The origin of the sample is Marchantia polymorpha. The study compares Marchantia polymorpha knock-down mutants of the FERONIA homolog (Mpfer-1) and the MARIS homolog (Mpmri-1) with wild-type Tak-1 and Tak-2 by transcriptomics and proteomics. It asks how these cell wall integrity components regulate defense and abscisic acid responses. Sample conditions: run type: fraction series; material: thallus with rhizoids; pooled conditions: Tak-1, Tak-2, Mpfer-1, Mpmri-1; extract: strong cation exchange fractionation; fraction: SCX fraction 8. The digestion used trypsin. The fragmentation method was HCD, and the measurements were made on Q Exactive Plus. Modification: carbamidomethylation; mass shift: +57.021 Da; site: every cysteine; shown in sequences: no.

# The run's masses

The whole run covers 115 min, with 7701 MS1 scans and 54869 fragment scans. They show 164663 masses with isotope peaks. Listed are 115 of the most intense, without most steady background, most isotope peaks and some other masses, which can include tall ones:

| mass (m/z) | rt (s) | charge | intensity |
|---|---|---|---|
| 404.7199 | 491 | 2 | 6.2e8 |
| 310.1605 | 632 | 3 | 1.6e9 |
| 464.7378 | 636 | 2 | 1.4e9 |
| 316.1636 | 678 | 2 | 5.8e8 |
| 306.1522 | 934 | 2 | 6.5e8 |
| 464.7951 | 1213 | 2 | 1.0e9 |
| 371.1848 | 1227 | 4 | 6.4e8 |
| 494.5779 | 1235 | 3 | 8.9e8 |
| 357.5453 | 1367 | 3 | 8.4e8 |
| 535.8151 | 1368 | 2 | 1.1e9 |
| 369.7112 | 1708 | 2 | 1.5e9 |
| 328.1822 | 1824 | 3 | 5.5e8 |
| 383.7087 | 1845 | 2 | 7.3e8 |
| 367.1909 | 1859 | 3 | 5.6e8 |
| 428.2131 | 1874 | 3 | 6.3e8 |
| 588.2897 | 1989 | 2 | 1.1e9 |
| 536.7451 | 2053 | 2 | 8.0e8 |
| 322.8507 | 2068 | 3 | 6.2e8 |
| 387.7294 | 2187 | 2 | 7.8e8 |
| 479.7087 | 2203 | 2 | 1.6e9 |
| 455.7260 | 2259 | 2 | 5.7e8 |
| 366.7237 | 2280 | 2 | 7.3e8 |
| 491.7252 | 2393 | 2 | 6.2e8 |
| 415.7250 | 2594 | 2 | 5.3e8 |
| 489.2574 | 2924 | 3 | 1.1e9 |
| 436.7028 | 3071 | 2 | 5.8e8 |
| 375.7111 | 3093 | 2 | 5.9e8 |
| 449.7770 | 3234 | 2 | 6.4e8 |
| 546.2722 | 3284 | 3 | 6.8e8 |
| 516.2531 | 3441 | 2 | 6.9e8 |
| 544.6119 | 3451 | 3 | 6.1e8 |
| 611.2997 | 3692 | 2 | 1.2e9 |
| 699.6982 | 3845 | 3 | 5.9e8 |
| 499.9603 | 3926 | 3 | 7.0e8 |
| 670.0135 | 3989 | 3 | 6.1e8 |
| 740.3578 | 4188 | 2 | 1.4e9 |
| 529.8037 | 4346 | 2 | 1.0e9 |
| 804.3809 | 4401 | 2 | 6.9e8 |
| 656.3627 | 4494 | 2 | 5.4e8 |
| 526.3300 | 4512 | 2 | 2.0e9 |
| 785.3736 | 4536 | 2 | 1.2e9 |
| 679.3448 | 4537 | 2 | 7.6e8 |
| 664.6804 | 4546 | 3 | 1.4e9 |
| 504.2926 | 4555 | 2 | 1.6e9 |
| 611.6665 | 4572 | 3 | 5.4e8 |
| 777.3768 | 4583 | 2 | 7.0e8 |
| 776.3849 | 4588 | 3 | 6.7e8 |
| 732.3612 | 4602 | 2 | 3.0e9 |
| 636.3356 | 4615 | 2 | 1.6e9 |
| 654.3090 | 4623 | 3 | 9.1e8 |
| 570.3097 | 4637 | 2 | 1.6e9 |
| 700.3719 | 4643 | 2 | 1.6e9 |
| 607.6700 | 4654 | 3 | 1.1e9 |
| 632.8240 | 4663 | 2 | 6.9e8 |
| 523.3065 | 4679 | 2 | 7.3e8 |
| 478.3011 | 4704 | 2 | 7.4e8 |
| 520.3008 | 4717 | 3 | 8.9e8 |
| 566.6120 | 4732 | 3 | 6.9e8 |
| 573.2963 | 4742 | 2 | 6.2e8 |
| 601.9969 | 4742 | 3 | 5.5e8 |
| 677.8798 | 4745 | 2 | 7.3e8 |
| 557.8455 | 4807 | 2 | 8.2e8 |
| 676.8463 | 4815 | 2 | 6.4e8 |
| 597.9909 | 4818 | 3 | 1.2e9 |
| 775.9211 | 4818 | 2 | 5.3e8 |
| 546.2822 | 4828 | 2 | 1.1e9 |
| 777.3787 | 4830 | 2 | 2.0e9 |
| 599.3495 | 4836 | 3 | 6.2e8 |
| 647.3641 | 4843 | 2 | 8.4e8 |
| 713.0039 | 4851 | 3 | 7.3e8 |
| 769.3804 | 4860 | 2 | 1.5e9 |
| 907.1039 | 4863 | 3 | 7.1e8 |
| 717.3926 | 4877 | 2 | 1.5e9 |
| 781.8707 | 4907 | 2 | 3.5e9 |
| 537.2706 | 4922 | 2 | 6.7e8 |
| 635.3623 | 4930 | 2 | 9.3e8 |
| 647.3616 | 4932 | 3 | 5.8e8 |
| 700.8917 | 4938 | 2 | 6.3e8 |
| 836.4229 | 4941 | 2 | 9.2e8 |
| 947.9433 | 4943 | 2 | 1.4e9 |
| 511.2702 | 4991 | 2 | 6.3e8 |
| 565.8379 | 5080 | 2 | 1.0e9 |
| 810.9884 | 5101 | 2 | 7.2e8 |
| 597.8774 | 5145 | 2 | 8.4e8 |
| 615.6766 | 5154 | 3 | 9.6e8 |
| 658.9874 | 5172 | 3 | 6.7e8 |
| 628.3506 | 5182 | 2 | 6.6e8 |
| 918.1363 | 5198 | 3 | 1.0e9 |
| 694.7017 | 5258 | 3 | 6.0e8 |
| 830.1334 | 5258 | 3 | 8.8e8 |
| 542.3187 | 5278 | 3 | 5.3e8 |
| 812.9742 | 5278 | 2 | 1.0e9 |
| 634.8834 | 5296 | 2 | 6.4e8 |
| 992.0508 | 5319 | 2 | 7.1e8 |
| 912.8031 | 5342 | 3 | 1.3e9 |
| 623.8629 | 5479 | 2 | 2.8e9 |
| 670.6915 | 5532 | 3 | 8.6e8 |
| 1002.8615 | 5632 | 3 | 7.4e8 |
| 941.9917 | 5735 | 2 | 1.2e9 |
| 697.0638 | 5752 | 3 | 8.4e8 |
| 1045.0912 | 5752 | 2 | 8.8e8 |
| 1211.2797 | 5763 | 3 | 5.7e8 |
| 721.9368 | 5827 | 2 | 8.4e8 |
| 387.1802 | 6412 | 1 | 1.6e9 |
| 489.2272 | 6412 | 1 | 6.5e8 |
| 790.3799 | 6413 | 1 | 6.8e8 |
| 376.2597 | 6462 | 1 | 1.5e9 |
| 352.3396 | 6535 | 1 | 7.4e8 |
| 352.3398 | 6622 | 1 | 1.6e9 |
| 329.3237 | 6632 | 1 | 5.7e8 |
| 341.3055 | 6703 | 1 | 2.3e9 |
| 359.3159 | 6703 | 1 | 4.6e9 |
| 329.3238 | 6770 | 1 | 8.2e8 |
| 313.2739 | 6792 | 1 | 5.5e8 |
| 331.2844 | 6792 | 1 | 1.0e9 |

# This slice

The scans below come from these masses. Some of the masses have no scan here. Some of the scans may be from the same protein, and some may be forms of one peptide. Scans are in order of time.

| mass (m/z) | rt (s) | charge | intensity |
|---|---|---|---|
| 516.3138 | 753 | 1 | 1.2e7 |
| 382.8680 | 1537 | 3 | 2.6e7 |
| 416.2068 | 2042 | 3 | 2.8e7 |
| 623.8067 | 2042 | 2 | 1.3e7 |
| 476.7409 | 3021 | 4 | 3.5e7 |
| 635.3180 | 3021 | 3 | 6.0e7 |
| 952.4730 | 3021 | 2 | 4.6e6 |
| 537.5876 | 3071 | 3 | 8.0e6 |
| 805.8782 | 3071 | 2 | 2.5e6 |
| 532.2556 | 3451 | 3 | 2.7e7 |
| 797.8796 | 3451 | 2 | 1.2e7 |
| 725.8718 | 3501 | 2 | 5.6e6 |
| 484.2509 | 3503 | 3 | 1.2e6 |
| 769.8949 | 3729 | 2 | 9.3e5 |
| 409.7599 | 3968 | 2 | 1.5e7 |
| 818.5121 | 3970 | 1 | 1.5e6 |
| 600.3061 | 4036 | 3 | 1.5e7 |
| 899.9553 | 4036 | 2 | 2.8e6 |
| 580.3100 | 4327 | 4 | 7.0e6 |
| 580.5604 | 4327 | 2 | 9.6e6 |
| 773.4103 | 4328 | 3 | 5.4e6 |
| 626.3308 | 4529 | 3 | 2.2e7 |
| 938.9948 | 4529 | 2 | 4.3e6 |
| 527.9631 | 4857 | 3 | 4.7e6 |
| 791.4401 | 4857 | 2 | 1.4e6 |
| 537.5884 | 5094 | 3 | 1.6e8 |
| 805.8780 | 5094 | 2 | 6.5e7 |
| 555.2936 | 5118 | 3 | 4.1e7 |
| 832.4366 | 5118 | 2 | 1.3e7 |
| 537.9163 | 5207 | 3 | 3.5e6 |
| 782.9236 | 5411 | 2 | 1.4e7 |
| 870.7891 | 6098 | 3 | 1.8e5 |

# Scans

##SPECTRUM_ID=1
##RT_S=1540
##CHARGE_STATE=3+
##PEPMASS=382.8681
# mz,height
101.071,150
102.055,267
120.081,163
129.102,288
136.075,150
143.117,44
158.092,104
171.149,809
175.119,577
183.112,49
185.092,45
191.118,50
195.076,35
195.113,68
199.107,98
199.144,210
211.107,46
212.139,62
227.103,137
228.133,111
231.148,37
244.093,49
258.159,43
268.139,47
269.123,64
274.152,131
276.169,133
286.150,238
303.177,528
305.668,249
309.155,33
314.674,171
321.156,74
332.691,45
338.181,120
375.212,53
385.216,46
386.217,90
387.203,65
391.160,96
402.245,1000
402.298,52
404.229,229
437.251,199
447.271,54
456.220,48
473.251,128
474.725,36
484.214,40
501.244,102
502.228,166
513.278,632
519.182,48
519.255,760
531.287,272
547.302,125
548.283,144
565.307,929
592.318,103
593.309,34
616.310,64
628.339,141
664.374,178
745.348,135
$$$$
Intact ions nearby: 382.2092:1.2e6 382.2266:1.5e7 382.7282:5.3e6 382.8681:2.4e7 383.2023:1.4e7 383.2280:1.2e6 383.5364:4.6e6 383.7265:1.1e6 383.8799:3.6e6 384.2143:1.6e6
Match: KFQDPEVQR
Estimated confidence: 0.99
Peaks accounted for: 402.245 y3, 519.255 b4, 513.278 y4-H2O, 175.119 y1, 303.177 y2, 531.287 y4, 102.055 E immonium, 305.668 y5-H2O²⁺, 286.150 y2-NH3, 404.229 b3, 314.674 y5²⁺, 502.228 b4-NH3, 120.081 F immonium, 101.071 Q immonium, 628.339 y5, 227.103 PE internal, 745.348 b6, 276.169 b2, 228.133 VQ internal, 158.092 y1-NH3, 501.244 b4-H2O, 199.107 PE-CO internal, 391.160 FQD internal, 386.217 b3-H2O, 387.203 b3-NH3, 616.310 b5, 244.093 QD internal, 385.216 y3-NH3, 258.159 b2-H2O

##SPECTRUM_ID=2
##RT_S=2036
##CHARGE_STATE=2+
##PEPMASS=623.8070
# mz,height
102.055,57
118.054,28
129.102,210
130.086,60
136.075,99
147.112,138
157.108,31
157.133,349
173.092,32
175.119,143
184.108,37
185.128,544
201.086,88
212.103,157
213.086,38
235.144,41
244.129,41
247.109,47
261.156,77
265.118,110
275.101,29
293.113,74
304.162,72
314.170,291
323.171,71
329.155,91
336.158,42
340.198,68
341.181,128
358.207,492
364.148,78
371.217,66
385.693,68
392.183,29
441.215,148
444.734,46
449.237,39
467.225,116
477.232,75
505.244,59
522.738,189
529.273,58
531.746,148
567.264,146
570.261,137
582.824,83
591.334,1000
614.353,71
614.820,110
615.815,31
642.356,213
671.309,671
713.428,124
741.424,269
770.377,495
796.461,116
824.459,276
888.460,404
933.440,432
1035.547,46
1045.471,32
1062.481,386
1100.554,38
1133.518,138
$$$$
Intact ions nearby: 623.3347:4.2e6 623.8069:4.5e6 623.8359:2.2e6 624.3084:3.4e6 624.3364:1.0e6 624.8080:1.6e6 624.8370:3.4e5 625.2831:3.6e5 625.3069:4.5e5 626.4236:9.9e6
Match: LAEYVTEHER
Estimated confidence: 0.99
Peaks accounted for: 671.309 y5, 185.128 b2, 770.377 y6, 933.440 y7, 1062.481 y8, 157.133 a2, 314.170 b3, 522.738 y8-H2O²⁺, 531.746 y8²⁺, 441.215 y3, 567.264 y9²⁺, 175.119 y1, 1133.518 y9, 570.261 y4, 467.225 y7²⁺, 265.118 EY-CO internal, 136.075 Y immonium, 201.086 AE internal, 364.148 AEY internal, 477.232 b4, 293.113 EY internal, 304.162 y2, 385.693 y6²⁺, 102.055 E immonium, 336.158 y5²⁺, 449.237 a4, 173.092 AE-CO internal, 157.108 y1-H2O, 275.101 EY-H2O internal, 392.183 EYV internal
Likely co-fragmented peptide: RGDSLIVM[Oxidation]PNK (2+), giving 147.112 y1, 261.156 y2, 329.155 b3, 358.207 y3, 505.244 y4, 529.273 b5, 642.356 b6, 741.424 b7, 888.460 b8

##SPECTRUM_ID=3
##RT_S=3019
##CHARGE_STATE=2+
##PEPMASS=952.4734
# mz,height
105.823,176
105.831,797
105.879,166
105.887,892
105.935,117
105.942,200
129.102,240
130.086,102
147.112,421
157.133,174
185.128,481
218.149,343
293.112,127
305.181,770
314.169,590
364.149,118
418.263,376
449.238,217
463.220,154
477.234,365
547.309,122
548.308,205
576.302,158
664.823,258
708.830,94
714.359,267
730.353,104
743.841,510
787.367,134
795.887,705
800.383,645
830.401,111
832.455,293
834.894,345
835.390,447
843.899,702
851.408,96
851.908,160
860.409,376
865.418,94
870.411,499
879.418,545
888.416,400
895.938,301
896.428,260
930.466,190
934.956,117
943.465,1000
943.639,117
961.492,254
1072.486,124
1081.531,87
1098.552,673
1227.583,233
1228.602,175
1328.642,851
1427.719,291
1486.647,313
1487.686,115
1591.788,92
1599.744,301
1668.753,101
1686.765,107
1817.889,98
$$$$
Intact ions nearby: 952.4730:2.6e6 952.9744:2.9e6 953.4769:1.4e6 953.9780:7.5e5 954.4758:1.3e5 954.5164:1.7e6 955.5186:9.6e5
Against scan 2, the neutral mass is about 657.33 Da heavier. Recurring here: that scan's b2, b3 and b4. Moved by the same mass: that scan's y1 to 832.455 (y7 here), y2 to 961.492 (y8 here), y3 to 1098.552 (y9 here), y4 to 1227.583 (y10 here), y5 to 1328.642 (y11 here).
Match: LAEYVTEHEREELSAK
Estimated confidence: 0.99
Peaks accounted for: 1328.642 y11, 305.181 y3, 795.887 y13²⁺, 843.899 b14²⁺, 1098.552 y9, 800.383 b13²⁺, 314.169 b3, 879.418 b15²⁺, 743.841 b12²⁺, 870.411 b15-H2O²⁺, 185.128 b2, 835.390 b14-NH3²⁺, 147.112 y1, 860.409 y14²⁺, 418.263 y4, 477.234 b4, 834.894 b14-H2O²⁺, 218.149 y2, 895.938 y15²⁺, 1599.744 b13, 832.455 y7, 1427.719 y12, 714.359 y12²⁺, 664.823 y11²⁺, 961.492 y8, 129.102 y1-H2O, 1227.583 y10, 449.238 a4, 548.308 a5, 1228.602 b10, 157.133 a2, 851.908 y14-NH3²⁺, 576.302 b5, 463.220 b8-H2O²⁺, 787.367 y13-NH3²⁺, 293.112 EY internal, 1072.486 b9, 547.309 y5, 364.149 AEY internal, 130.086 y1-NH3, 851.408 y14-H2O²⁺, 1081.531 y9-NH3

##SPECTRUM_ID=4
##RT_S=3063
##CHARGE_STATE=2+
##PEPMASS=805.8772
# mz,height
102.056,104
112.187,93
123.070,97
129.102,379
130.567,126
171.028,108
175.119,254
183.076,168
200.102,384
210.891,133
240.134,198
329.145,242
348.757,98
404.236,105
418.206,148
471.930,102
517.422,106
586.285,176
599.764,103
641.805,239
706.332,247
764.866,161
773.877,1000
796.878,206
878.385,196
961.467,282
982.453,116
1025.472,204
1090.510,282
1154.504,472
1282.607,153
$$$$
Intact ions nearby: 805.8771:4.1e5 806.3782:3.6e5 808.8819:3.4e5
Match: AQEKEFEM[Oxidation]ALQDR
Estimated confidence: 0.99
Peaks accounted for: 773.877 prec-CH4SO²⁺, 1154.504 y9, 200.102 b2, 1090.510 y9-CH4SO, 961.467 y8-CH4SO, 175.119 y1, 706.332 y11²⁺, 329.145 b3, 641.805 y10²⁺, 796.878 prec-H2O²⁺, 1025.472 y8, 586.285 b5, 183.076 b2-NH3, 1282.607 y10, 418.206 y3, 102.056 E immonium

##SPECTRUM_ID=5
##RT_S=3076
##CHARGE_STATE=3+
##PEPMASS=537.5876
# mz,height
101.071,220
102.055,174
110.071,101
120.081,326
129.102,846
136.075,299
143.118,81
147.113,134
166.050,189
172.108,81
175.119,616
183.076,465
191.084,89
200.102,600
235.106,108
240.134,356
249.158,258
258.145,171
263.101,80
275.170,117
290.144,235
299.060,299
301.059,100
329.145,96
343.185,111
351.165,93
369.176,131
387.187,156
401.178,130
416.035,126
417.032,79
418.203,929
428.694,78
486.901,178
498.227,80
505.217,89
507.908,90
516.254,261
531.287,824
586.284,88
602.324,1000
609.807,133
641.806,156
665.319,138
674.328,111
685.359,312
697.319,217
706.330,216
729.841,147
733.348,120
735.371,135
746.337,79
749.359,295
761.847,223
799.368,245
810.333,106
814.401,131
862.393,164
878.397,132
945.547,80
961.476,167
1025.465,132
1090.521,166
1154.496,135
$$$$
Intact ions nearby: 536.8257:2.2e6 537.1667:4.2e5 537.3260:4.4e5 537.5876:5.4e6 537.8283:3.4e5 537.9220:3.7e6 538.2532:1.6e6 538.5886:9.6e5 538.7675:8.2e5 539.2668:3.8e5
Same neutral mass as scan 4, at another charge and at about the same time. The peaks in common include scan 4's b2, b3, b5, y1, y3, y8, y10²⁺ and y11²⁺.
Match: AQEKEFEM[Oxidation]ALQDR
Estimated confidence: 0.99
Peaks accounted for: 602.324 y5, 418.203 y3, 531.287 y4, 175.119 y1, 200.102 b2, 183.076 b2-NH3, 240.134 EK-H2O internal, 120.081 F immonium, 685.359 y6-CH4SO, 749.359 y6, 516.254 prec-CH4SO³⁺, 290.144 y2, 761.847 y12-NH3²⁺, 101.071 Q immonium, 697.319 y11-H2O²⁺, 706.330 y11²⁺, 102.055 E immonium, 258.145 EK internal, 961.476 y8-CH4SO, 862.393 b7, 387.187 EKE internal, 641.806 y10²⁺, 609.807 y10-CH4SO²⁺, 878.397 y7, 1025.465 y8, 369.176 EKE-H2O internal, 814.401 y7-CH4SO, 401.178 y3-NH3, 733.348 b6, 674.328 y11-CH4SO²⁺, 329.145 b3, 505.217 b8²⁺, 586.284 b5, 172.108 a2

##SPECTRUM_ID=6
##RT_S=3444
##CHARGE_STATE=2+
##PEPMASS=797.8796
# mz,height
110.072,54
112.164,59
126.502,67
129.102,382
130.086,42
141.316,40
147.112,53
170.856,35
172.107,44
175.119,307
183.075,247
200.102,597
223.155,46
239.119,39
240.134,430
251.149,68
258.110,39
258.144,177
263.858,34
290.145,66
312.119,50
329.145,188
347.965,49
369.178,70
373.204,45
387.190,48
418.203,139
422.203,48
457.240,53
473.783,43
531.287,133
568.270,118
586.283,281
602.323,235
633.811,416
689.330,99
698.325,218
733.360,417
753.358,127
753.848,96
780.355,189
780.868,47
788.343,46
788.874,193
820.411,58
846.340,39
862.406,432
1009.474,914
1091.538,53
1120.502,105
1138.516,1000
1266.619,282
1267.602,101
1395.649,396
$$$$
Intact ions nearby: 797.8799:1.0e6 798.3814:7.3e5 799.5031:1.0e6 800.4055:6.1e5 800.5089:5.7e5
Compared with scan 4, the neutral mass is about 16.00 Da lighter. Shared peaks include scan 4's b2, b3, b5, y1 and y3. Moved by the same mass, divided by the ion's charge: scan 4's y8 to 1009.474, y9 to 1138.516, y10 to 1266.619, y10²⁺ to 633.811, y11²⁺ to 698.325.
Match: AQEKEFEMALQDR
Estimated confidence: 0.99
Peaks accounted for: 1138.516 y9, 1009.474 y8, 200.102 b2, 240.134 EK-H2O internal, 633.811 y10²⁺, 1395.649 y11, 175.119 y1, 1266.619 y10, 586.283 b5, 183.075 b2-NH3, 602.323 y5, 698.325 y11²⁺, 788.874 prec-H2O²⁺, 329.145 b3, 258.144 EK internal, 418.203 y3, 531.287 y4, 753.358 y12-H2O²⁺, 568.270 b5-H2O, 1120.502 y9-H2O, 689.330 y11-H2O²⁺, 753.848 y12-NH3²⁺, 290.145 y2, 457.240 b4, 312.119 b3-NH3, 172.107 a2, 258.110 QE internal

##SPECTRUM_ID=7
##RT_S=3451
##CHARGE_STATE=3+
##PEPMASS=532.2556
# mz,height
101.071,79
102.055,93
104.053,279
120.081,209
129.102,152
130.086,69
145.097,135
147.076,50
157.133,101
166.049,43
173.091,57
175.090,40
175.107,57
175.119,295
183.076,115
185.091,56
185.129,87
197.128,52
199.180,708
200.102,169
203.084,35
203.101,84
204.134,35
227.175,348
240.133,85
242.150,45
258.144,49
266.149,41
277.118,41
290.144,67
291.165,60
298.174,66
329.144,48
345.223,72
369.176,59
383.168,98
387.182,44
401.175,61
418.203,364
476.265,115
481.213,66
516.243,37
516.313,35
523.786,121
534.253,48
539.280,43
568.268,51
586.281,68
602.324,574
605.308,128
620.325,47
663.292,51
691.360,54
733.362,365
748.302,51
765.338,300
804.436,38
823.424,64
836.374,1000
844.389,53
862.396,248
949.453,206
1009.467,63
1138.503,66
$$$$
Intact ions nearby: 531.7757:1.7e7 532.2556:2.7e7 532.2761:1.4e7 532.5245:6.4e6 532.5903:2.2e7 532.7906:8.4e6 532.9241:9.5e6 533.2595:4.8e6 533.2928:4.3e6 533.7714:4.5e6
The same neutral mass as scan 6, at another charge and at about the same time. The peaks in common include that scan's b3, b5, y1, y2, y3, y5, y8 and y9.
Match: AQEKEFEMALQDR
Estimated confidence: 0.99
Peaks accounted for: 602.324 y5, 733.362 b6, 418.203 y3, 175.119 y1, 104.053 M immonium, 862.396 b7, 120.081 F immonium, 200.102 b2, 183.076 b2-NH3, 102.055 E immonium, 101.071 Q immonium, 586.281 b5, 290.144 y2, 1138.503 y9, 1009.467 y8, 401.175 y3-NH3, 844.389 b7-H2O, 568.268 b5-H2O, 329.144 b3, 534.253 EKEF internal, 266.149 y4²⁺
Likely co-fragmented peptide: ILACEMGIR (2+), giving 227.175 b2, 345.223 y3, 476.265 y4, 605.308 y5, 765.338 y6, 836.374 y7, 949.453 y8

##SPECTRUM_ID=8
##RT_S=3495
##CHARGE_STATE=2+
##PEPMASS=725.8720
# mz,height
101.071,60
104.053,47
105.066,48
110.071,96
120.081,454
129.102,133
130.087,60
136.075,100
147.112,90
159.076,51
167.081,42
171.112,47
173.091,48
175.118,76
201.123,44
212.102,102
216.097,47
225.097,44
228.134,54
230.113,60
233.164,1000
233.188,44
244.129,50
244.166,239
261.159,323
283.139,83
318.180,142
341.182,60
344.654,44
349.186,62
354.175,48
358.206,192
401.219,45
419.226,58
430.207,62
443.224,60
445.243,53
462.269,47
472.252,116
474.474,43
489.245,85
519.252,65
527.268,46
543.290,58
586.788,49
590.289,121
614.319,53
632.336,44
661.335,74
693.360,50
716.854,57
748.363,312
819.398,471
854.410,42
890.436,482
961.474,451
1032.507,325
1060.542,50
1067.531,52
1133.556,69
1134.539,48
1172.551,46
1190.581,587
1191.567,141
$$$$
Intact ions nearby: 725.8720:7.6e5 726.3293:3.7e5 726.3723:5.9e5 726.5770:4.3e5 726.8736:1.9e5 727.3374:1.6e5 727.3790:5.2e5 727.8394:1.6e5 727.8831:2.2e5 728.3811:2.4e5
Match: FIGTAAAASATMNPK
Estimated confidence: 0.99
Peaks accounted for: 233.164 a2, 1190.581 y13, 890.436 y9, 819.398 y8, 120.081 F immonium, 961.474 y10, 1032.507 y11, 261.159 b2, 748.363 y7, 244.166 y2, 358.206 y3, 318.180 b3, 129.102 y1-H2O, 590.289 y5, 472.252 b5-H2O, 212.102 NP internal, 147.112 y1, 489.245 y4, 661.335 y6, 1133.556 y12, 130.087 y1-NH3, 341.182 y3-NH3, 230.113 GTA internal, 543.290 b6-H2O, 419.226 b4, 159.076 GT internal, 244.129 TAA internal, 586.788 y13-H2O²⁺, 173.091 TA internal, 104.053 M immonium, 171.112 IG internal, 401.219 b4-H2O, 632.336 b7

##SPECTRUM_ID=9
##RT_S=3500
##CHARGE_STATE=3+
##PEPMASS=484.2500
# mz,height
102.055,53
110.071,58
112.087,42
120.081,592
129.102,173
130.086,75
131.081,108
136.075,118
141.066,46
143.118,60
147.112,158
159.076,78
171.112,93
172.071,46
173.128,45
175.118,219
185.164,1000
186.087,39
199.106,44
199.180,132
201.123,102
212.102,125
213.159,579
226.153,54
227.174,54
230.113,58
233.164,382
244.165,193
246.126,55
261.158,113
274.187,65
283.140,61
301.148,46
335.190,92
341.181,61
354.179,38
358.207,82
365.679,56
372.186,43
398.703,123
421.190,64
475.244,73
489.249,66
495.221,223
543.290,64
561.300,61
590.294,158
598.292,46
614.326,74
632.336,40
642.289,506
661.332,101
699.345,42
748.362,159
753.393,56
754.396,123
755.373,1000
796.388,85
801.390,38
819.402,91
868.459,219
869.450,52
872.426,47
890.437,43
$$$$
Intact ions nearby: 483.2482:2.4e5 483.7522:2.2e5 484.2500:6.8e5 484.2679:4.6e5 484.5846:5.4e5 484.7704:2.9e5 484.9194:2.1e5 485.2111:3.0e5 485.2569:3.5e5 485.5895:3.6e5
The same neutral mass as scan 8, at another charge and at about the same time. Recurring here: that scan's y2, y3, y4, y5, y6, y7, y8 and y9.
Match: FIGTAAAASATMNPK
Estimated confidence: 0.99
Peaks accounted for: 120.081 F immonium, 233.164 a2, 244.165 y2, 129.102 y1-H2O, 748.362 y7, 147.112 y1, 590.294 y5, 212.102 GTA-H2O internal, 261.158 b2, 661.332 y6, 819.402 y8, 358.207 y3, 130.086 y1-NH3, 614.326 b7-H2O, 489.249 y4, 543.290 b6-H2O, 561.300 b6, 341.181 y3-NH3, 230.113 GTA internal, 365.679 y7-H2O²⁺, 226.153 y2-H2O, 872.426 y9-H2O, 301.148 GTAA internal, 890.437 y9, 632.336 b7, 801.390 y8-H2O

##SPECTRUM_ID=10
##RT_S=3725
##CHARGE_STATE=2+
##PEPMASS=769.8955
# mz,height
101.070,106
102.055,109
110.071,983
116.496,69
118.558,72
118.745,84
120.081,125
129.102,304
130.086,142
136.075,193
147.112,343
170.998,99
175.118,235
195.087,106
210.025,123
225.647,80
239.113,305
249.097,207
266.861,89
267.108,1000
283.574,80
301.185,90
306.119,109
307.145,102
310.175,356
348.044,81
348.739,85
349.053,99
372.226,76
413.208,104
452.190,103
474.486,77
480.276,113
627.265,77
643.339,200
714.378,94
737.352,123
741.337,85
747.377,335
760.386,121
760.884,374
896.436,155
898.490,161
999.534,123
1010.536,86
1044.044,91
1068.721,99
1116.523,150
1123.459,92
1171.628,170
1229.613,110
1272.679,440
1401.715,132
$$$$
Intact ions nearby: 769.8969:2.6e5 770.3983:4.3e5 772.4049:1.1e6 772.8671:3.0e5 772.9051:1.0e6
Match: HETTATALAYGIYK
Estimated confidence: 0.99
Peaks accounted for: 267.108 b2, 110.071 H immonium, 1272.679 y12, 760.884 prec-H2O²⁺, 310.175 y2, 147.112 y1, 239.113 a2, 129.102 y1-H2O, 249.097 b2-H2O, 643.339 y5, 136.075 Y immonium, 1171.628 y11, 898.490 y8, 896.436 b9, 1116.523 b11, 130.086 y1-NH3, 1401.715 y13, 999.534 y9, 480.276 y4, 1229.613 b12, 102.055 E immonium, 413.208 b8²⁺, 714.378 y6

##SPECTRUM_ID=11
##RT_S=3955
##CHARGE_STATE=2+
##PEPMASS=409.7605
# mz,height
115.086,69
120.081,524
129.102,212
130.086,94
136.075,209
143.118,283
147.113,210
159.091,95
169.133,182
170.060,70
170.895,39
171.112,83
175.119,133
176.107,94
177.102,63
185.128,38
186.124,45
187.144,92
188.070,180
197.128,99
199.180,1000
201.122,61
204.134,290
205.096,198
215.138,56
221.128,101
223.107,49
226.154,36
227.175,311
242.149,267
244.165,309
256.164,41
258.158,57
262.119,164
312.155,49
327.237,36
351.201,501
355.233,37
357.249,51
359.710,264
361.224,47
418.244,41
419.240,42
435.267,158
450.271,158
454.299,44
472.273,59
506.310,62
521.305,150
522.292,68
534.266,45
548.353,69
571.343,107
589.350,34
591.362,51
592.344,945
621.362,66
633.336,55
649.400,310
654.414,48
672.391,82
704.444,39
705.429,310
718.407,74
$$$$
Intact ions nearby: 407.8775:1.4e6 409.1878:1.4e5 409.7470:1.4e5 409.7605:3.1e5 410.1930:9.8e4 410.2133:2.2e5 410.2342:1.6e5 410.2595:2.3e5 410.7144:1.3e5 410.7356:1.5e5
Match: ILAAVFGK
Estimated confidence: 0.99
Peaks accounted for: 199.180 a2, 592.344 y6, 120.081 F immonium, 351.201 y3, 227.175 b2, 705.429 y7, 204.134 y2, 143.118 AV-CO internal, 242.149 AAV internal, 129.102 y1-H2O, 147.113 y1, 205.096 FG internal, 450.271 y4, 521.305 y5, 130.086 y1-NH3, 171.112 AV internal, 177.102 FG-CO internal, 186.124 y2-H2O, 256.164 LAA internal, 185.128 LA internal, 355.233 LAAV internal

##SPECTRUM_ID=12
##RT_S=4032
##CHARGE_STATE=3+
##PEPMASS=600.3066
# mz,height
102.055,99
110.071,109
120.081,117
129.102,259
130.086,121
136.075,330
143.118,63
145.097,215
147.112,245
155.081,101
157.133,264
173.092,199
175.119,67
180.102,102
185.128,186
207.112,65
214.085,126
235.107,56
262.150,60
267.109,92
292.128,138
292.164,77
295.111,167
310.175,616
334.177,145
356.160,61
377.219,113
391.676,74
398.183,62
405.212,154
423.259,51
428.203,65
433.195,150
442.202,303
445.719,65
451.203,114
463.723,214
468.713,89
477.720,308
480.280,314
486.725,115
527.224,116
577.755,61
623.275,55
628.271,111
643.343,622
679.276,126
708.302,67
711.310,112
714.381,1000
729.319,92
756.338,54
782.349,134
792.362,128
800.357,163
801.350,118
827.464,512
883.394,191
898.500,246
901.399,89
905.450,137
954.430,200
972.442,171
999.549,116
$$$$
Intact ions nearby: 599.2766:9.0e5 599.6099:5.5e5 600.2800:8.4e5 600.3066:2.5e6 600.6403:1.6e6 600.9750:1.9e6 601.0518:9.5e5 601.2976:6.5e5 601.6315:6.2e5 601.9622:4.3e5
Relative to scan 10, this peptide measures about 260.12 Da heavier. Shared peaks include scan 10's y1, y2, y4, y5, y6, y8 and y9. Moved by the same mass: scan 10's b2 to 527.224 (b4 here).
Match: LM[Oxidation]HETTATALAYGIYK
Estimated confidence: 0.99
Peaks accounted for: 714.381 y6, 643.343 y5, 310.175 y2, 827.464 y7, 136.075 Y immonium, 480.280 y4, 477.720 b9-H2O²⁺, 442.202 b8-H2O²⁺, 157.133 AL-CO internal, 129.102 y1-H2O, 898.500 y8, 147.112 y1, 145.097 TA-CO internal, 954.430 b9-H2O, 173.092 TA internal, 883.394 b8-H2O, 185.128 AL internal, 972.442 b9, 800.357 b7, 405.212 LAYG internal, 334.177 YGI internal, 292.128 AYG internal, 782.349 b7-H2O, 130.086 y1-NH3, 999.549 y9, 527.224 b4, 486.725 b9²⁺, 451.203 b8²⁺, 711.310 b6-H2O, 628.271 b5, 110.071 H immonium, 155.081 TA-H2O internal, 102.055 E immonium, 267.109 HE internal, 729.319 b6, 901.399 b8, 292.164 y2-H2O, 391.676 b7-H2O²⁺, 207.112 AY-CO internal, 398.183 b3, 356.160 b6-H2O²⁺, 235.107 AY internal, 423.259 y3

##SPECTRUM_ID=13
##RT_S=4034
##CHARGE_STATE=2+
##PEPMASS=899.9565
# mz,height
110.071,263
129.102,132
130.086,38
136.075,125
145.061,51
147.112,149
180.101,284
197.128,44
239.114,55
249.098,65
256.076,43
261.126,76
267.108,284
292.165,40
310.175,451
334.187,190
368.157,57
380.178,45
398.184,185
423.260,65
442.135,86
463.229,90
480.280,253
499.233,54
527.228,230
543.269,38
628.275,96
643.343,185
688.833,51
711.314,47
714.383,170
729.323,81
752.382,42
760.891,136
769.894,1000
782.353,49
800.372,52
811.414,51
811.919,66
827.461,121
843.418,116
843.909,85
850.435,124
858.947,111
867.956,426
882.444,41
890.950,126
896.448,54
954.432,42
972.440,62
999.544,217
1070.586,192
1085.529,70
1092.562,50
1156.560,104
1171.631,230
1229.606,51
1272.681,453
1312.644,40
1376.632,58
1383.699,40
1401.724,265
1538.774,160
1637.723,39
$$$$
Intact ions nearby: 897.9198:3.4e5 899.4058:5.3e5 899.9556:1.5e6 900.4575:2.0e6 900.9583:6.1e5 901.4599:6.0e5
The same neutral mass as scan 12, at another charge and at about the same time. Shared peaks include scan 12's y1, y2, y3, y4, y5, y6, y7 and y9.
Match: LM[Oxidation]HETTATALAYGIYK
Estimated confidence: 0.99
Peaks accounted for: 769.894 y14²⁺, 1272.681 y12, 310.175 y2, 867.956 prec-CH4SO²⁺, 267.108 HE internal, 1401.724 y13, 110.071 H immonium, 480.280 y4, 527.228 b4, 1171.631 y11, 999.544 y9, 1070.586 y10, 334.187 b3-CH4SO, 398.184 b3, 643.343 y5, 714.383 y6, 1538.774 y14, 147.112 y1, 760.891 y14-H2O²⁺, 129.102 y1-H2O, 890.950 prec-H2O²⁺, 136.075 Y immonium, 827.461 y7, 843.418 y15²⁺, 1156.560 b11, 628.275 b5, 463.229 b4-CH4SO, 729.323 b6, 261.126 b2, 1085.529 b10, 811.919 y15-CH4SO²⁺ iso1, 423.260 y3, 249.098 HE-H2O internal, 972.440 b9, 368.157 HET internal, 239.114 HE-CO internal, 499.233 a4, 811.414 y15-CH4SO²⁺, 688.833 b13²⁺, 1092.562 b11-CH4SO, 782.353 b7-H2O, 711.314 b6-H2O, 380.178 b3-H2O, 197.128 b2-CH4SO, 954.432 b9-H2O, 292.165 y2-H2O, 1383.699 y13-H2O, 1312.644 b13-CH4SO, 130.086 y1-NH3, 543.269 b10²⁺

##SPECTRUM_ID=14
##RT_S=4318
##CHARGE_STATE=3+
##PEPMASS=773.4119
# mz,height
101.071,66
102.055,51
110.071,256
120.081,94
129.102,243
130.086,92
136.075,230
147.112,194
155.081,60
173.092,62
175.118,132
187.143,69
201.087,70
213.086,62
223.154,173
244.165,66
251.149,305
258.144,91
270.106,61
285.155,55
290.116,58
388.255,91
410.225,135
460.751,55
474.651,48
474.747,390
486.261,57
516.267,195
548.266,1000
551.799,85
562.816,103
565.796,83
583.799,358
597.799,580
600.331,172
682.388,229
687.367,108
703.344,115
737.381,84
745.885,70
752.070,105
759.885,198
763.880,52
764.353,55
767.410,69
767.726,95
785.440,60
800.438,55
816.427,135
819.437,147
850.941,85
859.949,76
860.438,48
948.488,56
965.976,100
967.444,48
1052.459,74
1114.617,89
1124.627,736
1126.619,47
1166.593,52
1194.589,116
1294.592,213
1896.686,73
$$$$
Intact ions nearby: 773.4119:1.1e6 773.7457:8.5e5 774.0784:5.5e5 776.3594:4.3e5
Match: RTEVPVHEM[Oxidation]VPGGLLSPDLQK
Estimated confidence: 0.99
Peaks accounted for: 548.266 b9²⁺, 1124.627 y11, 597.799 b10²⁺, 474.747 b8²⁺, 110.071 H immonium, 129.102 y1-H2O, 682.388 b6, 759.885 b14²⁺, 147.112 y1, 600.331 y5, 819.437 b7, 410.225 b7²⁺, 816.427 b15²⁺, 1194.589 b10, 703.344 b13²⁺, 687.367 y6, 752.070 prec-CH4SO³⁺, 562.816 y11²⁺, 965.976 b18²⁺, 767.726 prec-NH3³⁺, 130.086 y1-NH3, 388.255 y3, 258.144 y2-NH3, 850.941 b16-H2O²⁺, 859.949 b16²⁺, 767.410 prec-H2O³⁺, 101.071 Q immonium, 213.086 PD internal, 155.081 PG internal, 486.261 b4, 948.488 b8, 800.438 y7, 1166.593 a10, 102.055 E immonium

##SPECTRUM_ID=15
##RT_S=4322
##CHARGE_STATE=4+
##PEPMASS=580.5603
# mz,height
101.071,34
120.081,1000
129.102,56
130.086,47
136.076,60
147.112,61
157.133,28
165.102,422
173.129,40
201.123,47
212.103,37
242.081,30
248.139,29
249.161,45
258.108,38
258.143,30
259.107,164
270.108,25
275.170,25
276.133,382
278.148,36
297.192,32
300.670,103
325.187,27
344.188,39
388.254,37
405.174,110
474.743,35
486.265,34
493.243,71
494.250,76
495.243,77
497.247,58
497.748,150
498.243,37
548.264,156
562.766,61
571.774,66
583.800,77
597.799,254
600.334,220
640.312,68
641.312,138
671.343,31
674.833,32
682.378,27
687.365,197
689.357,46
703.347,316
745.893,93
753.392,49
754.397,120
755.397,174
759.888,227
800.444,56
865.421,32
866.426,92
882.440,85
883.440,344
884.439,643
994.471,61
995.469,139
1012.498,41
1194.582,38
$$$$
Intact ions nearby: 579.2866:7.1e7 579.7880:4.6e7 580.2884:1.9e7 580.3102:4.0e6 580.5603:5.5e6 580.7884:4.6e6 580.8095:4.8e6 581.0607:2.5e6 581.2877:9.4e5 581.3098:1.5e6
Match: RTEVPVHEM[Oxidation]VPGGLLSPDLQK isolated at M+1
Estimated confidence: 0.98
Peaks accounted for: 703.347 b13²⁺, 597.799 b10²⁺, 759.888 b14²⁺, 600.334 y5, 687.365 y6, 548.264 b9²⁺, 300.670 y5²⁺, 147.112 y1, 800.444 y7, 129.102 y1-H2O, 130.086 y1-NH3, 344.188 y6²⁺, 1194.582 b10, 388.254 y3, 212.103 PGG internal, 474.743 b8²⁺, 486.265 b4, 101.071 Q immonium, 674.833 b12²⁺, 258.143 y2-NH3, 325.187 PGGL internal, 275.170 y2

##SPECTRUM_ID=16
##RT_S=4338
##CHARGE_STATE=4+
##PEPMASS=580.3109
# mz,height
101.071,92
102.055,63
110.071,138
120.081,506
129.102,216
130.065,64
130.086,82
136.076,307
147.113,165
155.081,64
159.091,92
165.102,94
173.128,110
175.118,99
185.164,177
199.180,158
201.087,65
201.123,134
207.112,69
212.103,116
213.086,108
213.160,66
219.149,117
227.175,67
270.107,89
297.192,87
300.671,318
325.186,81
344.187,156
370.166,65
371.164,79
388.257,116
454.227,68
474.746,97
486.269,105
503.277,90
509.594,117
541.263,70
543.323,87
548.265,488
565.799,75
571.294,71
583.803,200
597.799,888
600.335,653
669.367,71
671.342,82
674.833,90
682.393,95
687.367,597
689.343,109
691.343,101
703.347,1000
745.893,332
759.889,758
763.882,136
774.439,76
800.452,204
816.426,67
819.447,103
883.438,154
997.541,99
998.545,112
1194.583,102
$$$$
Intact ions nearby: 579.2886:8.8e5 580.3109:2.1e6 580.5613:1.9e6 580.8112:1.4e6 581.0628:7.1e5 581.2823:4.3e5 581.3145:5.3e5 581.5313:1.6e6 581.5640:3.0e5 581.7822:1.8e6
The same neutral mass as scan 14, in a different charge state and at about the same time. Shared peaks include that scan's b13²⁺, b14²⁺, b15²⁺, y1, y3, y5, y6 and y7.
Match: RTEVPVHEM[Oxidation]VPGGLLSPDLQK
Estimated confidence: 0.98
Peaks accounted for: 703.347 b13²⁺, 597.799 b10²⁺, 759.889 b14²⁺, 600.335 y5, 687.367 y6, 548.265 b9²⁺, 300.671 y5²⁺, 129.102 y1-H2O, 800.452 y7, 147.113 y1, 199.180 LL-CO internal, 344.187 y6²⁺, 110.071 H immonium, 201.123 LS internal, 388.257 y3, 212.103 PGG internal, 173.128 LS-CO internal, 213.086 PD internal, 486.269 b4, 819.447 b7, 1194.583 b10, 474.746 b8²⁺, 682.393 b6, 101.071 Q immonium, 503.277 y4, 674.833 b12²⁺, 130.086 y1-NH3, 325.186 PGGL internal, 454.227 PDLQ internal, 227.175 LL internal, 816.426 b15²⁺, 155.081 PG internal, 102.055 E immonium

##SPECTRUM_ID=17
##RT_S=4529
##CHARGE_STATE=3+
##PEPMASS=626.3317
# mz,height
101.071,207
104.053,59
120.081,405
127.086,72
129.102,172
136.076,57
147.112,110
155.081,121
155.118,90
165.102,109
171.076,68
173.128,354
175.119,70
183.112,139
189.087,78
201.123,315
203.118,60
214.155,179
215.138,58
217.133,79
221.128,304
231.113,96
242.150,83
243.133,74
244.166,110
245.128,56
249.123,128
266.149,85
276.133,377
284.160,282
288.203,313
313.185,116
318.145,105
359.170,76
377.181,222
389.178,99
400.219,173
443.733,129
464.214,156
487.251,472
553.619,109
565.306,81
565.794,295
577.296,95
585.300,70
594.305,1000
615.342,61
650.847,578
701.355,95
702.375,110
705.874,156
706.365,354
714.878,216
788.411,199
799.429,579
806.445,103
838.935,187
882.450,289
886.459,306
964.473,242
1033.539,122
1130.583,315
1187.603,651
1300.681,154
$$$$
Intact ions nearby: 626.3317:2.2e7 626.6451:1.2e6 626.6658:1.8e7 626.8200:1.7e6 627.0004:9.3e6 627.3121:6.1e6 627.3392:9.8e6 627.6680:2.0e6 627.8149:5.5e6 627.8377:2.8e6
Match: ISTFQIGPFSPSKPNEK
Estimated confidence: 0.99
Peaks accounted for: 594.305 y11²⁺, 1187.603 y11, 799.429 y7, 650.847 y12²⁺, 487.251 y4, 120.081 F immonium, 276.133 FQ internal, 706.365 y13-NH3²⁺, 173.128 a2, 201.123 b2, 1130.583 y10, 886.459 y8, 221.128 TF-CO internal, 565.794 y10²⁺, 882.450 y16²⁺, 284.160 b3-H2O, 377.181 TFQ internal, 714.878 y13²⁺, 101.071 Q immonium, 788.411 y14²⁺, 838.935 y15²⁺, 214.155 QI-CO internal, 400.219 y7²⁺, 129.102 y1-H2O, 464.214 STFQ internal, 705.874 y13-H2O²⁺, 1300.681 y12, 183.112 b2-H2O, 443.733 y8²⁺, 249.123 TF internal, 1033.539 y9, 155.081 GP internal, 313.185 PSK internal, 147.112 y1, 702.375 y6, 389.178 GPFS internal, 231.113 TF-H2O internal, 577.296 b5, 242.150 QI internal, 217.133 PF-CO internal, 189.087 ST internal, 359.170 TFQ-H2O internal, 127.086 GP-CO internal, 585.300 y11-H2O²⁺, 171.076 ST-H2O internal, 615.342 y5, 245.128 PF internal

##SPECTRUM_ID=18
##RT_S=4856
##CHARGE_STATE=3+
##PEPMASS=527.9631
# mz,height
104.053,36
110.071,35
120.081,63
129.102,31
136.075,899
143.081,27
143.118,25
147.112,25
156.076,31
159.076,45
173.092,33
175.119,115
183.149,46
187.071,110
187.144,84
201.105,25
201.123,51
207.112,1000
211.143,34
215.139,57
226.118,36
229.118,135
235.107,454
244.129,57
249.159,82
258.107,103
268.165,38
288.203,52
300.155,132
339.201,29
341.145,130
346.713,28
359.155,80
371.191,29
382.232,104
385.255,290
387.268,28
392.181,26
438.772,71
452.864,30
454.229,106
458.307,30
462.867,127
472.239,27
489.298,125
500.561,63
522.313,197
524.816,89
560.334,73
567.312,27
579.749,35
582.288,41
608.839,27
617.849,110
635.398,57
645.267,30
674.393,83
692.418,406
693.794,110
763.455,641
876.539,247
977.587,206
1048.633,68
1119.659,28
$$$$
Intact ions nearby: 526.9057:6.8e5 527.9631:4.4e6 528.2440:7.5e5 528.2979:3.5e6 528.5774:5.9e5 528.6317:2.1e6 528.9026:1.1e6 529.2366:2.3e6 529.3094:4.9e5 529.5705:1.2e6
Match: AYLDAATIAGLHPLR
Estimated confidence: 0.99
Peaks accounted for: 207.112 a2, 136.075 Y immonium, 763.455 y7, 235.107 b2, 692.418 y6, 385.255 y3, 876.539 y8, 977.587 y9, 522.313 y4, 229.118 LD internal, 300.155 LDA internal, 489.298 y9²⁺, 175.119 y1, 617.849 y12²⁺, 187.071 DA internal, 382.232 y7²⁺, 258.107 DAA internal, 524.816 y10²⁺, 187.144 TI-CO internal, 674.393 y13²⁺, 359.155 DAAT internal, 560.334 y11²⁺, 438.772 y8²⁺, 1048.633 y10, 215.139 TI internal, 244.129 AAT internal, 635.398 y5, 288.203 y2, 201.123 LD-CO internal, 183.149 PL-CO internal, 159.076 DA-CO internal, 226.118 AAT-H2O internal, 110.071 H immonium, 211.143 PL internal, 173.092 AT internal, 371.191 LDAA internal, 346.713 y6²⁺, 1119.659 y11, 608.839 y12-H2O²⁺, 143.081 AA internal, 392.181 YLD internal

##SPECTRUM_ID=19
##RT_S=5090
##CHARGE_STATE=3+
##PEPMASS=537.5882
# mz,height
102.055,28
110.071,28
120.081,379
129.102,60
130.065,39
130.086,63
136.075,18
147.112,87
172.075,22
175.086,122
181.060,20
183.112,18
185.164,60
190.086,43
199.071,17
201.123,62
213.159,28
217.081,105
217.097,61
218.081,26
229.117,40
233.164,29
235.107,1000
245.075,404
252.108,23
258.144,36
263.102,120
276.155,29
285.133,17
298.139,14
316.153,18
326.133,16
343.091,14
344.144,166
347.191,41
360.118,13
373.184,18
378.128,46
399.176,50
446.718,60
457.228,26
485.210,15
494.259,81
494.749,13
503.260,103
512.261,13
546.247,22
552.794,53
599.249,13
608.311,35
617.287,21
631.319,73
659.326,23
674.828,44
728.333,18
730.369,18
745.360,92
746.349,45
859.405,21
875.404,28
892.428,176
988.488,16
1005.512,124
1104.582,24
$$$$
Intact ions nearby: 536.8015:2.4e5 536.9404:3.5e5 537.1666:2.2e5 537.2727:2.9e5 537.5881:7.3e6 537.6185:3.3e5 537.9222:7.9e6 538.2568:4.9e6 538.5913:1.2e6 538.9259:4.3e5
Match: DFDEVLFNHFAEK
Estimated confidence: 0.99
Peaks accounted for: 235.107 a2, 245.075 DE internal, 120.081 F immonium, 892.428 y7, 344.144 DEV internal, 1005.512 y8, 263.102 b2, 217.081 DE-CO internal, 503.260 y8²⁺, 745.360 y6, 147.112 y1, 494.259 y4, 631.319 y5, 130.086 y1-NH3, 201.123 EV-CO internal, 129.102 y1-H2O, 446.718 y7²⁺, 185.164 VL-CO internal, 552.794 y9²⁺, 399.176 FNH internal, 378.128 b3, 674.828 y11²⁺, 347.191 y3, 229.117 EV internal, 258.144 y2-H2O, 608.311 y10-H2O²⁺, 276.155 y2, 110.071 H immonium, 875.404 y7-NH3, 213.159 VL internal, 102.055 E immonium, 457.228 DEVL internal, 1104.582 y9, 252.108 NH internal, 546.247 FNHF internal, 728.333 y6-NH3, 373.184 y6²⁺, 285.133 HF internal, 326.133 DEV-H2O internal, 988.488 y8-NH3, 485.210 HFAE internal, 494.749 y8-NH3²⁺, 512.261 LFNH internal, 360.118 b3-H2O

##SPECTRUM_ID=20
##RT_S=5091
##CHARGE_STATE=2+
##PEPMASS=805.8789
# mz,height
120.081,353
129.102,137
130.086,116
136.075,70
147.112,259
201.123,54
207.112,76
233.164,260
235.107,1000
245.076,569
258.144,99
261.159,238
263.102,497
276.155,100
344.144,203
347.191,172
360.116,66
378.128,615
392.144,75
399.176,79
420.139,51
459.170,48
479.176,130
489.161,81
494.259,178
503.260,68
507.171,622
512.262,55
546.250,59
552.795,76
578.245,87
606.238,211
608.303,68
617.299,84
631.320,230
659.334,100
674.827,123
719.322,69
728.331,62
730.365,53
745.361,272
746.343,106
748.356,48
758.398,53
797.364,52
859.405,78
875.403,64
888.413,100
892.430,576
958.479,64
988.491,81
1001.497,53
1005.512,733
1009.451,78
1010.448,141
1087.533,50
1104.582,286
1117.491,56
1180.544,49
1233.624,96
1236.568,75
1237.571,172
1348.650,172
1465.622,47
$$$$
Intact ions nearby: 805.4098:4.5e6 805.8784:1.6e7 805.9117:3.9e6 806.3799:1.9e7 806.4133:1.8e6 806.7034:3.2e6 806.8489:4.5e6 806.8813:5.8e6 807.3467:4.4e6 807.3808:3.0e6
Same neutral mass as scan 19, at another charge and at about the same time. Shared peaks include that scan's y5, y6, y7, y8, y8²⁺, y9, y9²⁺ and y11²⁺.
Match: DFDEVLFNHFAEK
Estimated confidence: 0.99
Peaks accounted for: 235.107 a2, 1005.512 y8, 507.171 b4, 378.128 b3, 892.430 y7, 245.076 DE internal, 263.102 b2, 120.081 F immonium, 1104.582 y9, 745.361 y6, 233.164 LF-CO internal, 147.112 y1, 261.159 LF internal, 631.320 y5, 606.238 b5, 344.144 DEV internal, 494.259 y4, 1348.650 y11, 347.191 y3, 129.102 y1-H2O, 479.176 a4, 674.827 y11²⁺, 130.086 y1-NH3, 276.155 y2, 258.144 y2-H2O, 1233.624 y10, 578.245 a5, 988.491 y8-NH3, 489.161 b4-H2O, 399.176 FNH internal, 552.795 y9²⁺, 392.144 FDE internal, 719.322 b6, 503.260 y8²⁺, 608.303 y10-H2O²⁺, 360.116 b3-H2O, 875.403 y7-NH3, 728.331 y6-NH3, 1117.491 b9, 512.262 LFNH internal, 797.364 prec-NH3²⁺, 748.356 y12²⁺

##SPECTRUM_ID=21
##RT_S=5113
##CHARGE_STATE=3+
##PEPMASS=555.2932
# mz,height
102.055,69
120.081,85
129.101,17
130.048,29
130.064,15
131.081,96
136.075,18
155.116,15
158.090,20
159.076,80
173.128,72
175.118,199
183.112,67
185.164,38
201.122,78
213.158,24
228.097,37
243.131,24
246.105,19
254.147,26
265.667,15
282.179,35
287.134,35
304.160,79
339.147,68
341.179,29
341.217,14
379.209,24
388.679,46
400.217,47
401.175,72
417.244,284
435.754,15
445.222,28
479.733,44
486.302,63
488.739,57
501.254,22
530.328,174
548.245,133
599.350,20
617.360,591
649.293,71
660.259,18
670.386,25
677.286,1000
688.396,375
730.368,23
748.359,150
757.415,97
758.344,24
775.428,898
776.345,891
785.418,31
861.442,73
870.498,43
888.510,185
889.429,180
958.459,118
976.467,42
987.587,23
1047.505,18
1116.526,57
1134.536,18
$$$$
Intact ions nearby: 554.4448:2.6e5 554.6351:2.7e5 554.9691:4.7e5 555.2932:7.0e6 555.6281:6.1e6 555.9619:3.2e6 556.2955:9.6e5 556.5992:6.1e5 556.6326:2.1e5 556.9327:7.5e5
Match: RDEFEVLSASILER
Estimated confidence: 0.99
Peaks accounted for: 677.286 b5, 775.428 y7, 776.345 b6, 617.360 y5, 688.396 y6, 417.244 y3, 175.118 y1, 888.510 y8, 889.429 b7, 530.328 y4, 748.359 a6, 548.245 b4, 958.459 b8-H2O, 757.415 y7-H2O, 131.081 SA-CO internal, 120.081 F immonium, 159.076 SA internal, 304.160 y2, 201.122 LS internal, 861.442 a7, 173.128 LS-CO internal, 401.175 b3, 649.293 a5, 102.055 E immonium, 339.147 b5²⁺, 183.112 LS-H2O internal, 1116.526 b10-H2O, 488.739 b8²⁺, 400.217 y3-NH3, 388.679 b6²⁺, 479.733 b8-H2O²⁺, 870.498 y8-H2O, 976.467 b8, 185.164 VL-CO internal, 228.097 SAS-H2O internal, 287.134 y2-NH3, 445.222 b7²⁺, 670.386 y6-H2O, 758.344 b6-H2O, 213.158 VL internal, 243.131 LE internal, 379.209 y7-H2O²⁺, 987.587 y9, 158.090 y1-NH3, 599.350 y5-H2O, 246.105 SAS internal, 1134.536 b10, 1047.505 b9, 660.259 b5-NH3, 265.667 y4²⁺, 435.754 y8-H2O²⁺

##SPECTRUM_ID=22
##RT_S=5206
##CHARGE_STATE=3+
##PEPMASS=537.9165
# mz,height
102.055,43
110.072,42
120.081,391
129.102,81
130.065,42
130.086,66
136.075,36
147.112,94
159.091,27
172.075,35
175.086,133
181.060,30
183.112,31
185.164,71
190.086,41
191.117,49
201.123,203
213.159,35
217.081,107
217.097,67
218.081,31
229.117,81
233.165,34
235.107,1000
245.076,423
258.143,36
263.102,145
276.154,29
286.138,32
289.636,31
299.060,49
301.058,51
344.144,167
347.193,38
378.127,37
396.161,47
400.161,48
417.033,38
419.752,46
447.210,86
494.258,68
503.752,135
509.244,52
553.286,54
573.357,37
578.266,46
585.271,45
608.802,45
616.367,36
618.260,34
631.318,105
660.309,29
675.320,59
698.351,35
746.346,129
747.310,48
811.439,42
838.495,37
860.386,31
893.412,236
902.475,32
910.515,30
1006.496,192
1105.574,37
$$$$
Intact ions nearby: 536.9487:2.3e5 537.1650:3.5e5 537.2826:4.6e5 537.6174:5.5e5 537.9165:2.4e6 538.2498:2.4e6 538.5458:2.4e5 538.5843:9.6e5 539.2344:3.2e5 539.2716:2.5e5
Relative to scan 20, the neutral mass is about 0.98 Da heavier. Recurring here: scan 20's b2, b3, y1, y2, y3, y4 and y5. Moved by the same mass, divided by the ion's charge: scan 20's y6 to 746.346, y7 to 893.412, y8 to 1006.496, y8²⁺ to 503.752, y9 to 1105.574.
Match: DFDEVLFN[Deamidated]HFAEK
Estimated confidence: 0.99
Peaks accounted for: 235.107 a2, 245.076 DE internal, 120.081 F immonium, 893.412 y7, 201.123 EV-CO internal, 1006.496 y8, 344.144 DEV internal, 263.102 b2, 503.752 y8²⁺, 746.346 y6, 217.081 DE-CO internal, 631.318 y5, 147.112 y1, 447.210 y7²⁺, 129.102 y1-H2O, 229.117 EV internal, 185.164 VL-CO internal, 494.258 y4, 130.086 y1-NH3, 675.320 y11²⁺, 553.286 y9²⁺, 400.161 FN[Deamidated]H internal, 608.802 y10-H2O²⁺, 102.055 E immonium, 110.072 H immonium, 347.193 y3, 1105.574 y9, 378.127 b3, 258.143 y2-H2O, 213.159 VL internal, 276.154 y2

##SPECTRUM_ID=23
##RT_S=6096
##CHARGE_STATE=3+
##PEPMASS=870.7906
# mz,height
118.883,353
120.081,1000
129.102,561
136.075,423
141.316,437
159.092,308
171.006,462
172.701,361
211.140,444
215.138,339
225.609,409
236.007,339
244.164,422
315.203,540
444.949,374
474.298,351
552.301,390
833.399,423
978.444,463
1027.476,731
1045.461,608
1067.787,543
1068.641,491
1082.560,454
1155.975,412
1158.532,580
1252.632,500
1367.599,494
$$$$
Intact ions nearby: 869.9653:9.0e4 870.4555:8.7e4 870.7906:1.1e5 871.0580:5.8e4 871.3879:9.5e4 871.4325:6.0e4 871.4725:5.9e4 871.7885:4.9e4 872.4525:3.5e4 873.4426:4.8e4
Match: LNLHGIVSVESSTLIEEEEVDAPK isolated at M+2
Estimated confidence: 0.60
Peaks accounted for: 1027.476 y9-H2O, 1045.461 y9, 1158.532 y10, 129.102 y1-H2O, 315.203 y3, 244.164 y2

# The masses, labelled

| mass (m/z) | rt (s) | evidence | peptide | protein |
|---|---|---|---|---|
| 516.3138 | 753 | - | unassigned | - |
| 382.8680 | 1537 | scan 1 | KFQDPEVQR | Uncharacterized protein (A0A176VHK3) |
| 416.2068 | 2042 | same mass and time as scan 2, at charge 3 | LAEYVTEHER | Uncharacterized protein (A0A176VHK3) |
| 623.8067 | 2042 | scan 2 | LAEYVTEHER | Uncharacterized protein (A0A176VHK3) |
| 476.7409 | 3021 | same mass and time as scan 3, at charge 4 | LAEYVTEHEREELSAK | Uncharacterized protein (A0A176VHK3) |
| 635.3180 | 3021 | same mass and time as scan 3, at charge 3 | LAEYVTEHEREELSAK | Uncharacterized protein (A0A176VHK3) |
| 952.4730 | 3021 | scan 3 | LAEYVTEHEREELSAK | Uncharacterized protein (A0A176VHK3) |
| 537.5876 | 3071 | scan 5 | AQEKEFEM[Oxidation]ALQDR | Uncharacterized protein (A0A176VHK3) |
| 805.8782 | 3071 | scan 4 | AQEKEFEM[Oxidation]ALQDR | Uncharacterized protein (A0A176VHK3) |
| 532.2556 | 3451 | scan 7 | AQEKEFEMALQDR | Uncharacterized protein (A0A176VHK3) |
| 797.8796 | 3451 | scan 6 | AQEKEFEMALQDR | Uncharacterized protein (A0A176VHK3) |
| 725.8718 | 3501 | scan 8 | FIGTAAAASATMNPK | Uncharacterized protein (A0A176VHK3) |
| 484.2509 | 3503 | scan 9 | FIGTAAAASATMNPK | Uncharacterized protein (A0A176VHK3) |
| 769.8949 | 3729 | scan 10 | HETTATALAYGIYK | Uncharacterized protein (A0A176VHK3) |
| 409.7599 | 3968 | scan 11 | ILAAVFGK | Uncharacterized protein (A0A176VHK3) |
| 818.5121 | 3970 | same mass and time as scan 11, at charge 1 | ILAAVFGK | Uncharacterized protein (A0A176VHK3) |
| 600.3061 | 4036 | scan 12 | LM[Oxidation]HETTATALAYGIYK | Uncharacterized protein (A0A176VHK3) |
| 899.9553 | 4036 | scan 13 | LM[Oxidation]HETTATALAYGIYK | Uncharacterized protein (A0A176VHK3) |
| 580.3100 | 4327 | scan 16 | RTEVPVHEM[Oxidation]VPGGLLSPDLQK | Uncharacterized protein (A0A176VHK3) |
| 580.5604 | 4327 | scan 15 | RTEVPVHEM[Oxidation]VPGGLLSPDLQK isolated at M+1 | Uncharacterized protein (A0A176VHK3) |
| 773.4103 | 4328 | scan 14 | RTEVPVHEM[Oxidation]VPGGLLSPDLQK | Uncharacterized protein (A0A176VHK3) |
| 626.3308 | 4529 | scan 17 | ISTFQIGPFSPSKPNEK | Uncharacterized protein (A0A176VHK3) |
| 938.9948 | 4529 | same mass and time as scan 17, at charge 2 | ISTFQIGPFSPSKPNEK | Uncharacterized protein (A0A176VHK3) |
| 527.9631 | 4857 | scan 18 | AYLDAATIAGLHPLR | Uncharacterized protein (A0A176VHK3) |
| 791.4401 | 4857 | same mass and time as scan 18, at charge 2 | AYLDAATIAGLHPLR | Uncharacterized protein (A0A176VHK3) |
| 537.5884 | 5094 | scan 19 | DFDEVLFNHFAEK | Uncharacterized protein (A0A176VHK3) |
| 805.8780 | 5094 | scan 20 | DFDEVLFNHFAEK | Uncharacterized protein (A0A176VHK3) |
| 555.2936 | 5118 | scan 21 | RDEFEVLSASILER | Uncharacterized protein (A0A176VHK3) |
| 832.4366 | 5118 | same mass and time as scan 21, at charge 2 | RDEFEVLSASILER | Uncharacterized protein (A0A176VHK3) |
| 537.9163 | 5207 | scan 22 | DFDEVLFN[Deamidated]HFAEK | Uncharacterized protein (A0A176VHK3) |
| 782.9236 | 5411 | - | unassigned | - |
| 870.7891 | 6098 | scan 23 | LNLHGIVSVESSTLIEEEEVDAPK isolated at M+2 (uncertain) | Uncharacterized protein (A0A176VHK3), if the peptide is right |

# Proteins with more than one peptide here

- Scans 1, 2, 3, 4, 5, 6, 7, 8, 9, 10, 11, 12, 13, 14, 15, 16, 17, 18, 19, 20, 21 and 22: 13 peptides of Uncharacterized protein (AXG93_209s1180, A0A176VHK3). These scans cover residues 47-61, 74-82, 155-185, 233-245, 300-313, 350-357, 463-479, 578-611 and 638-653 of its 842 residues. Scan 23 may belong here too.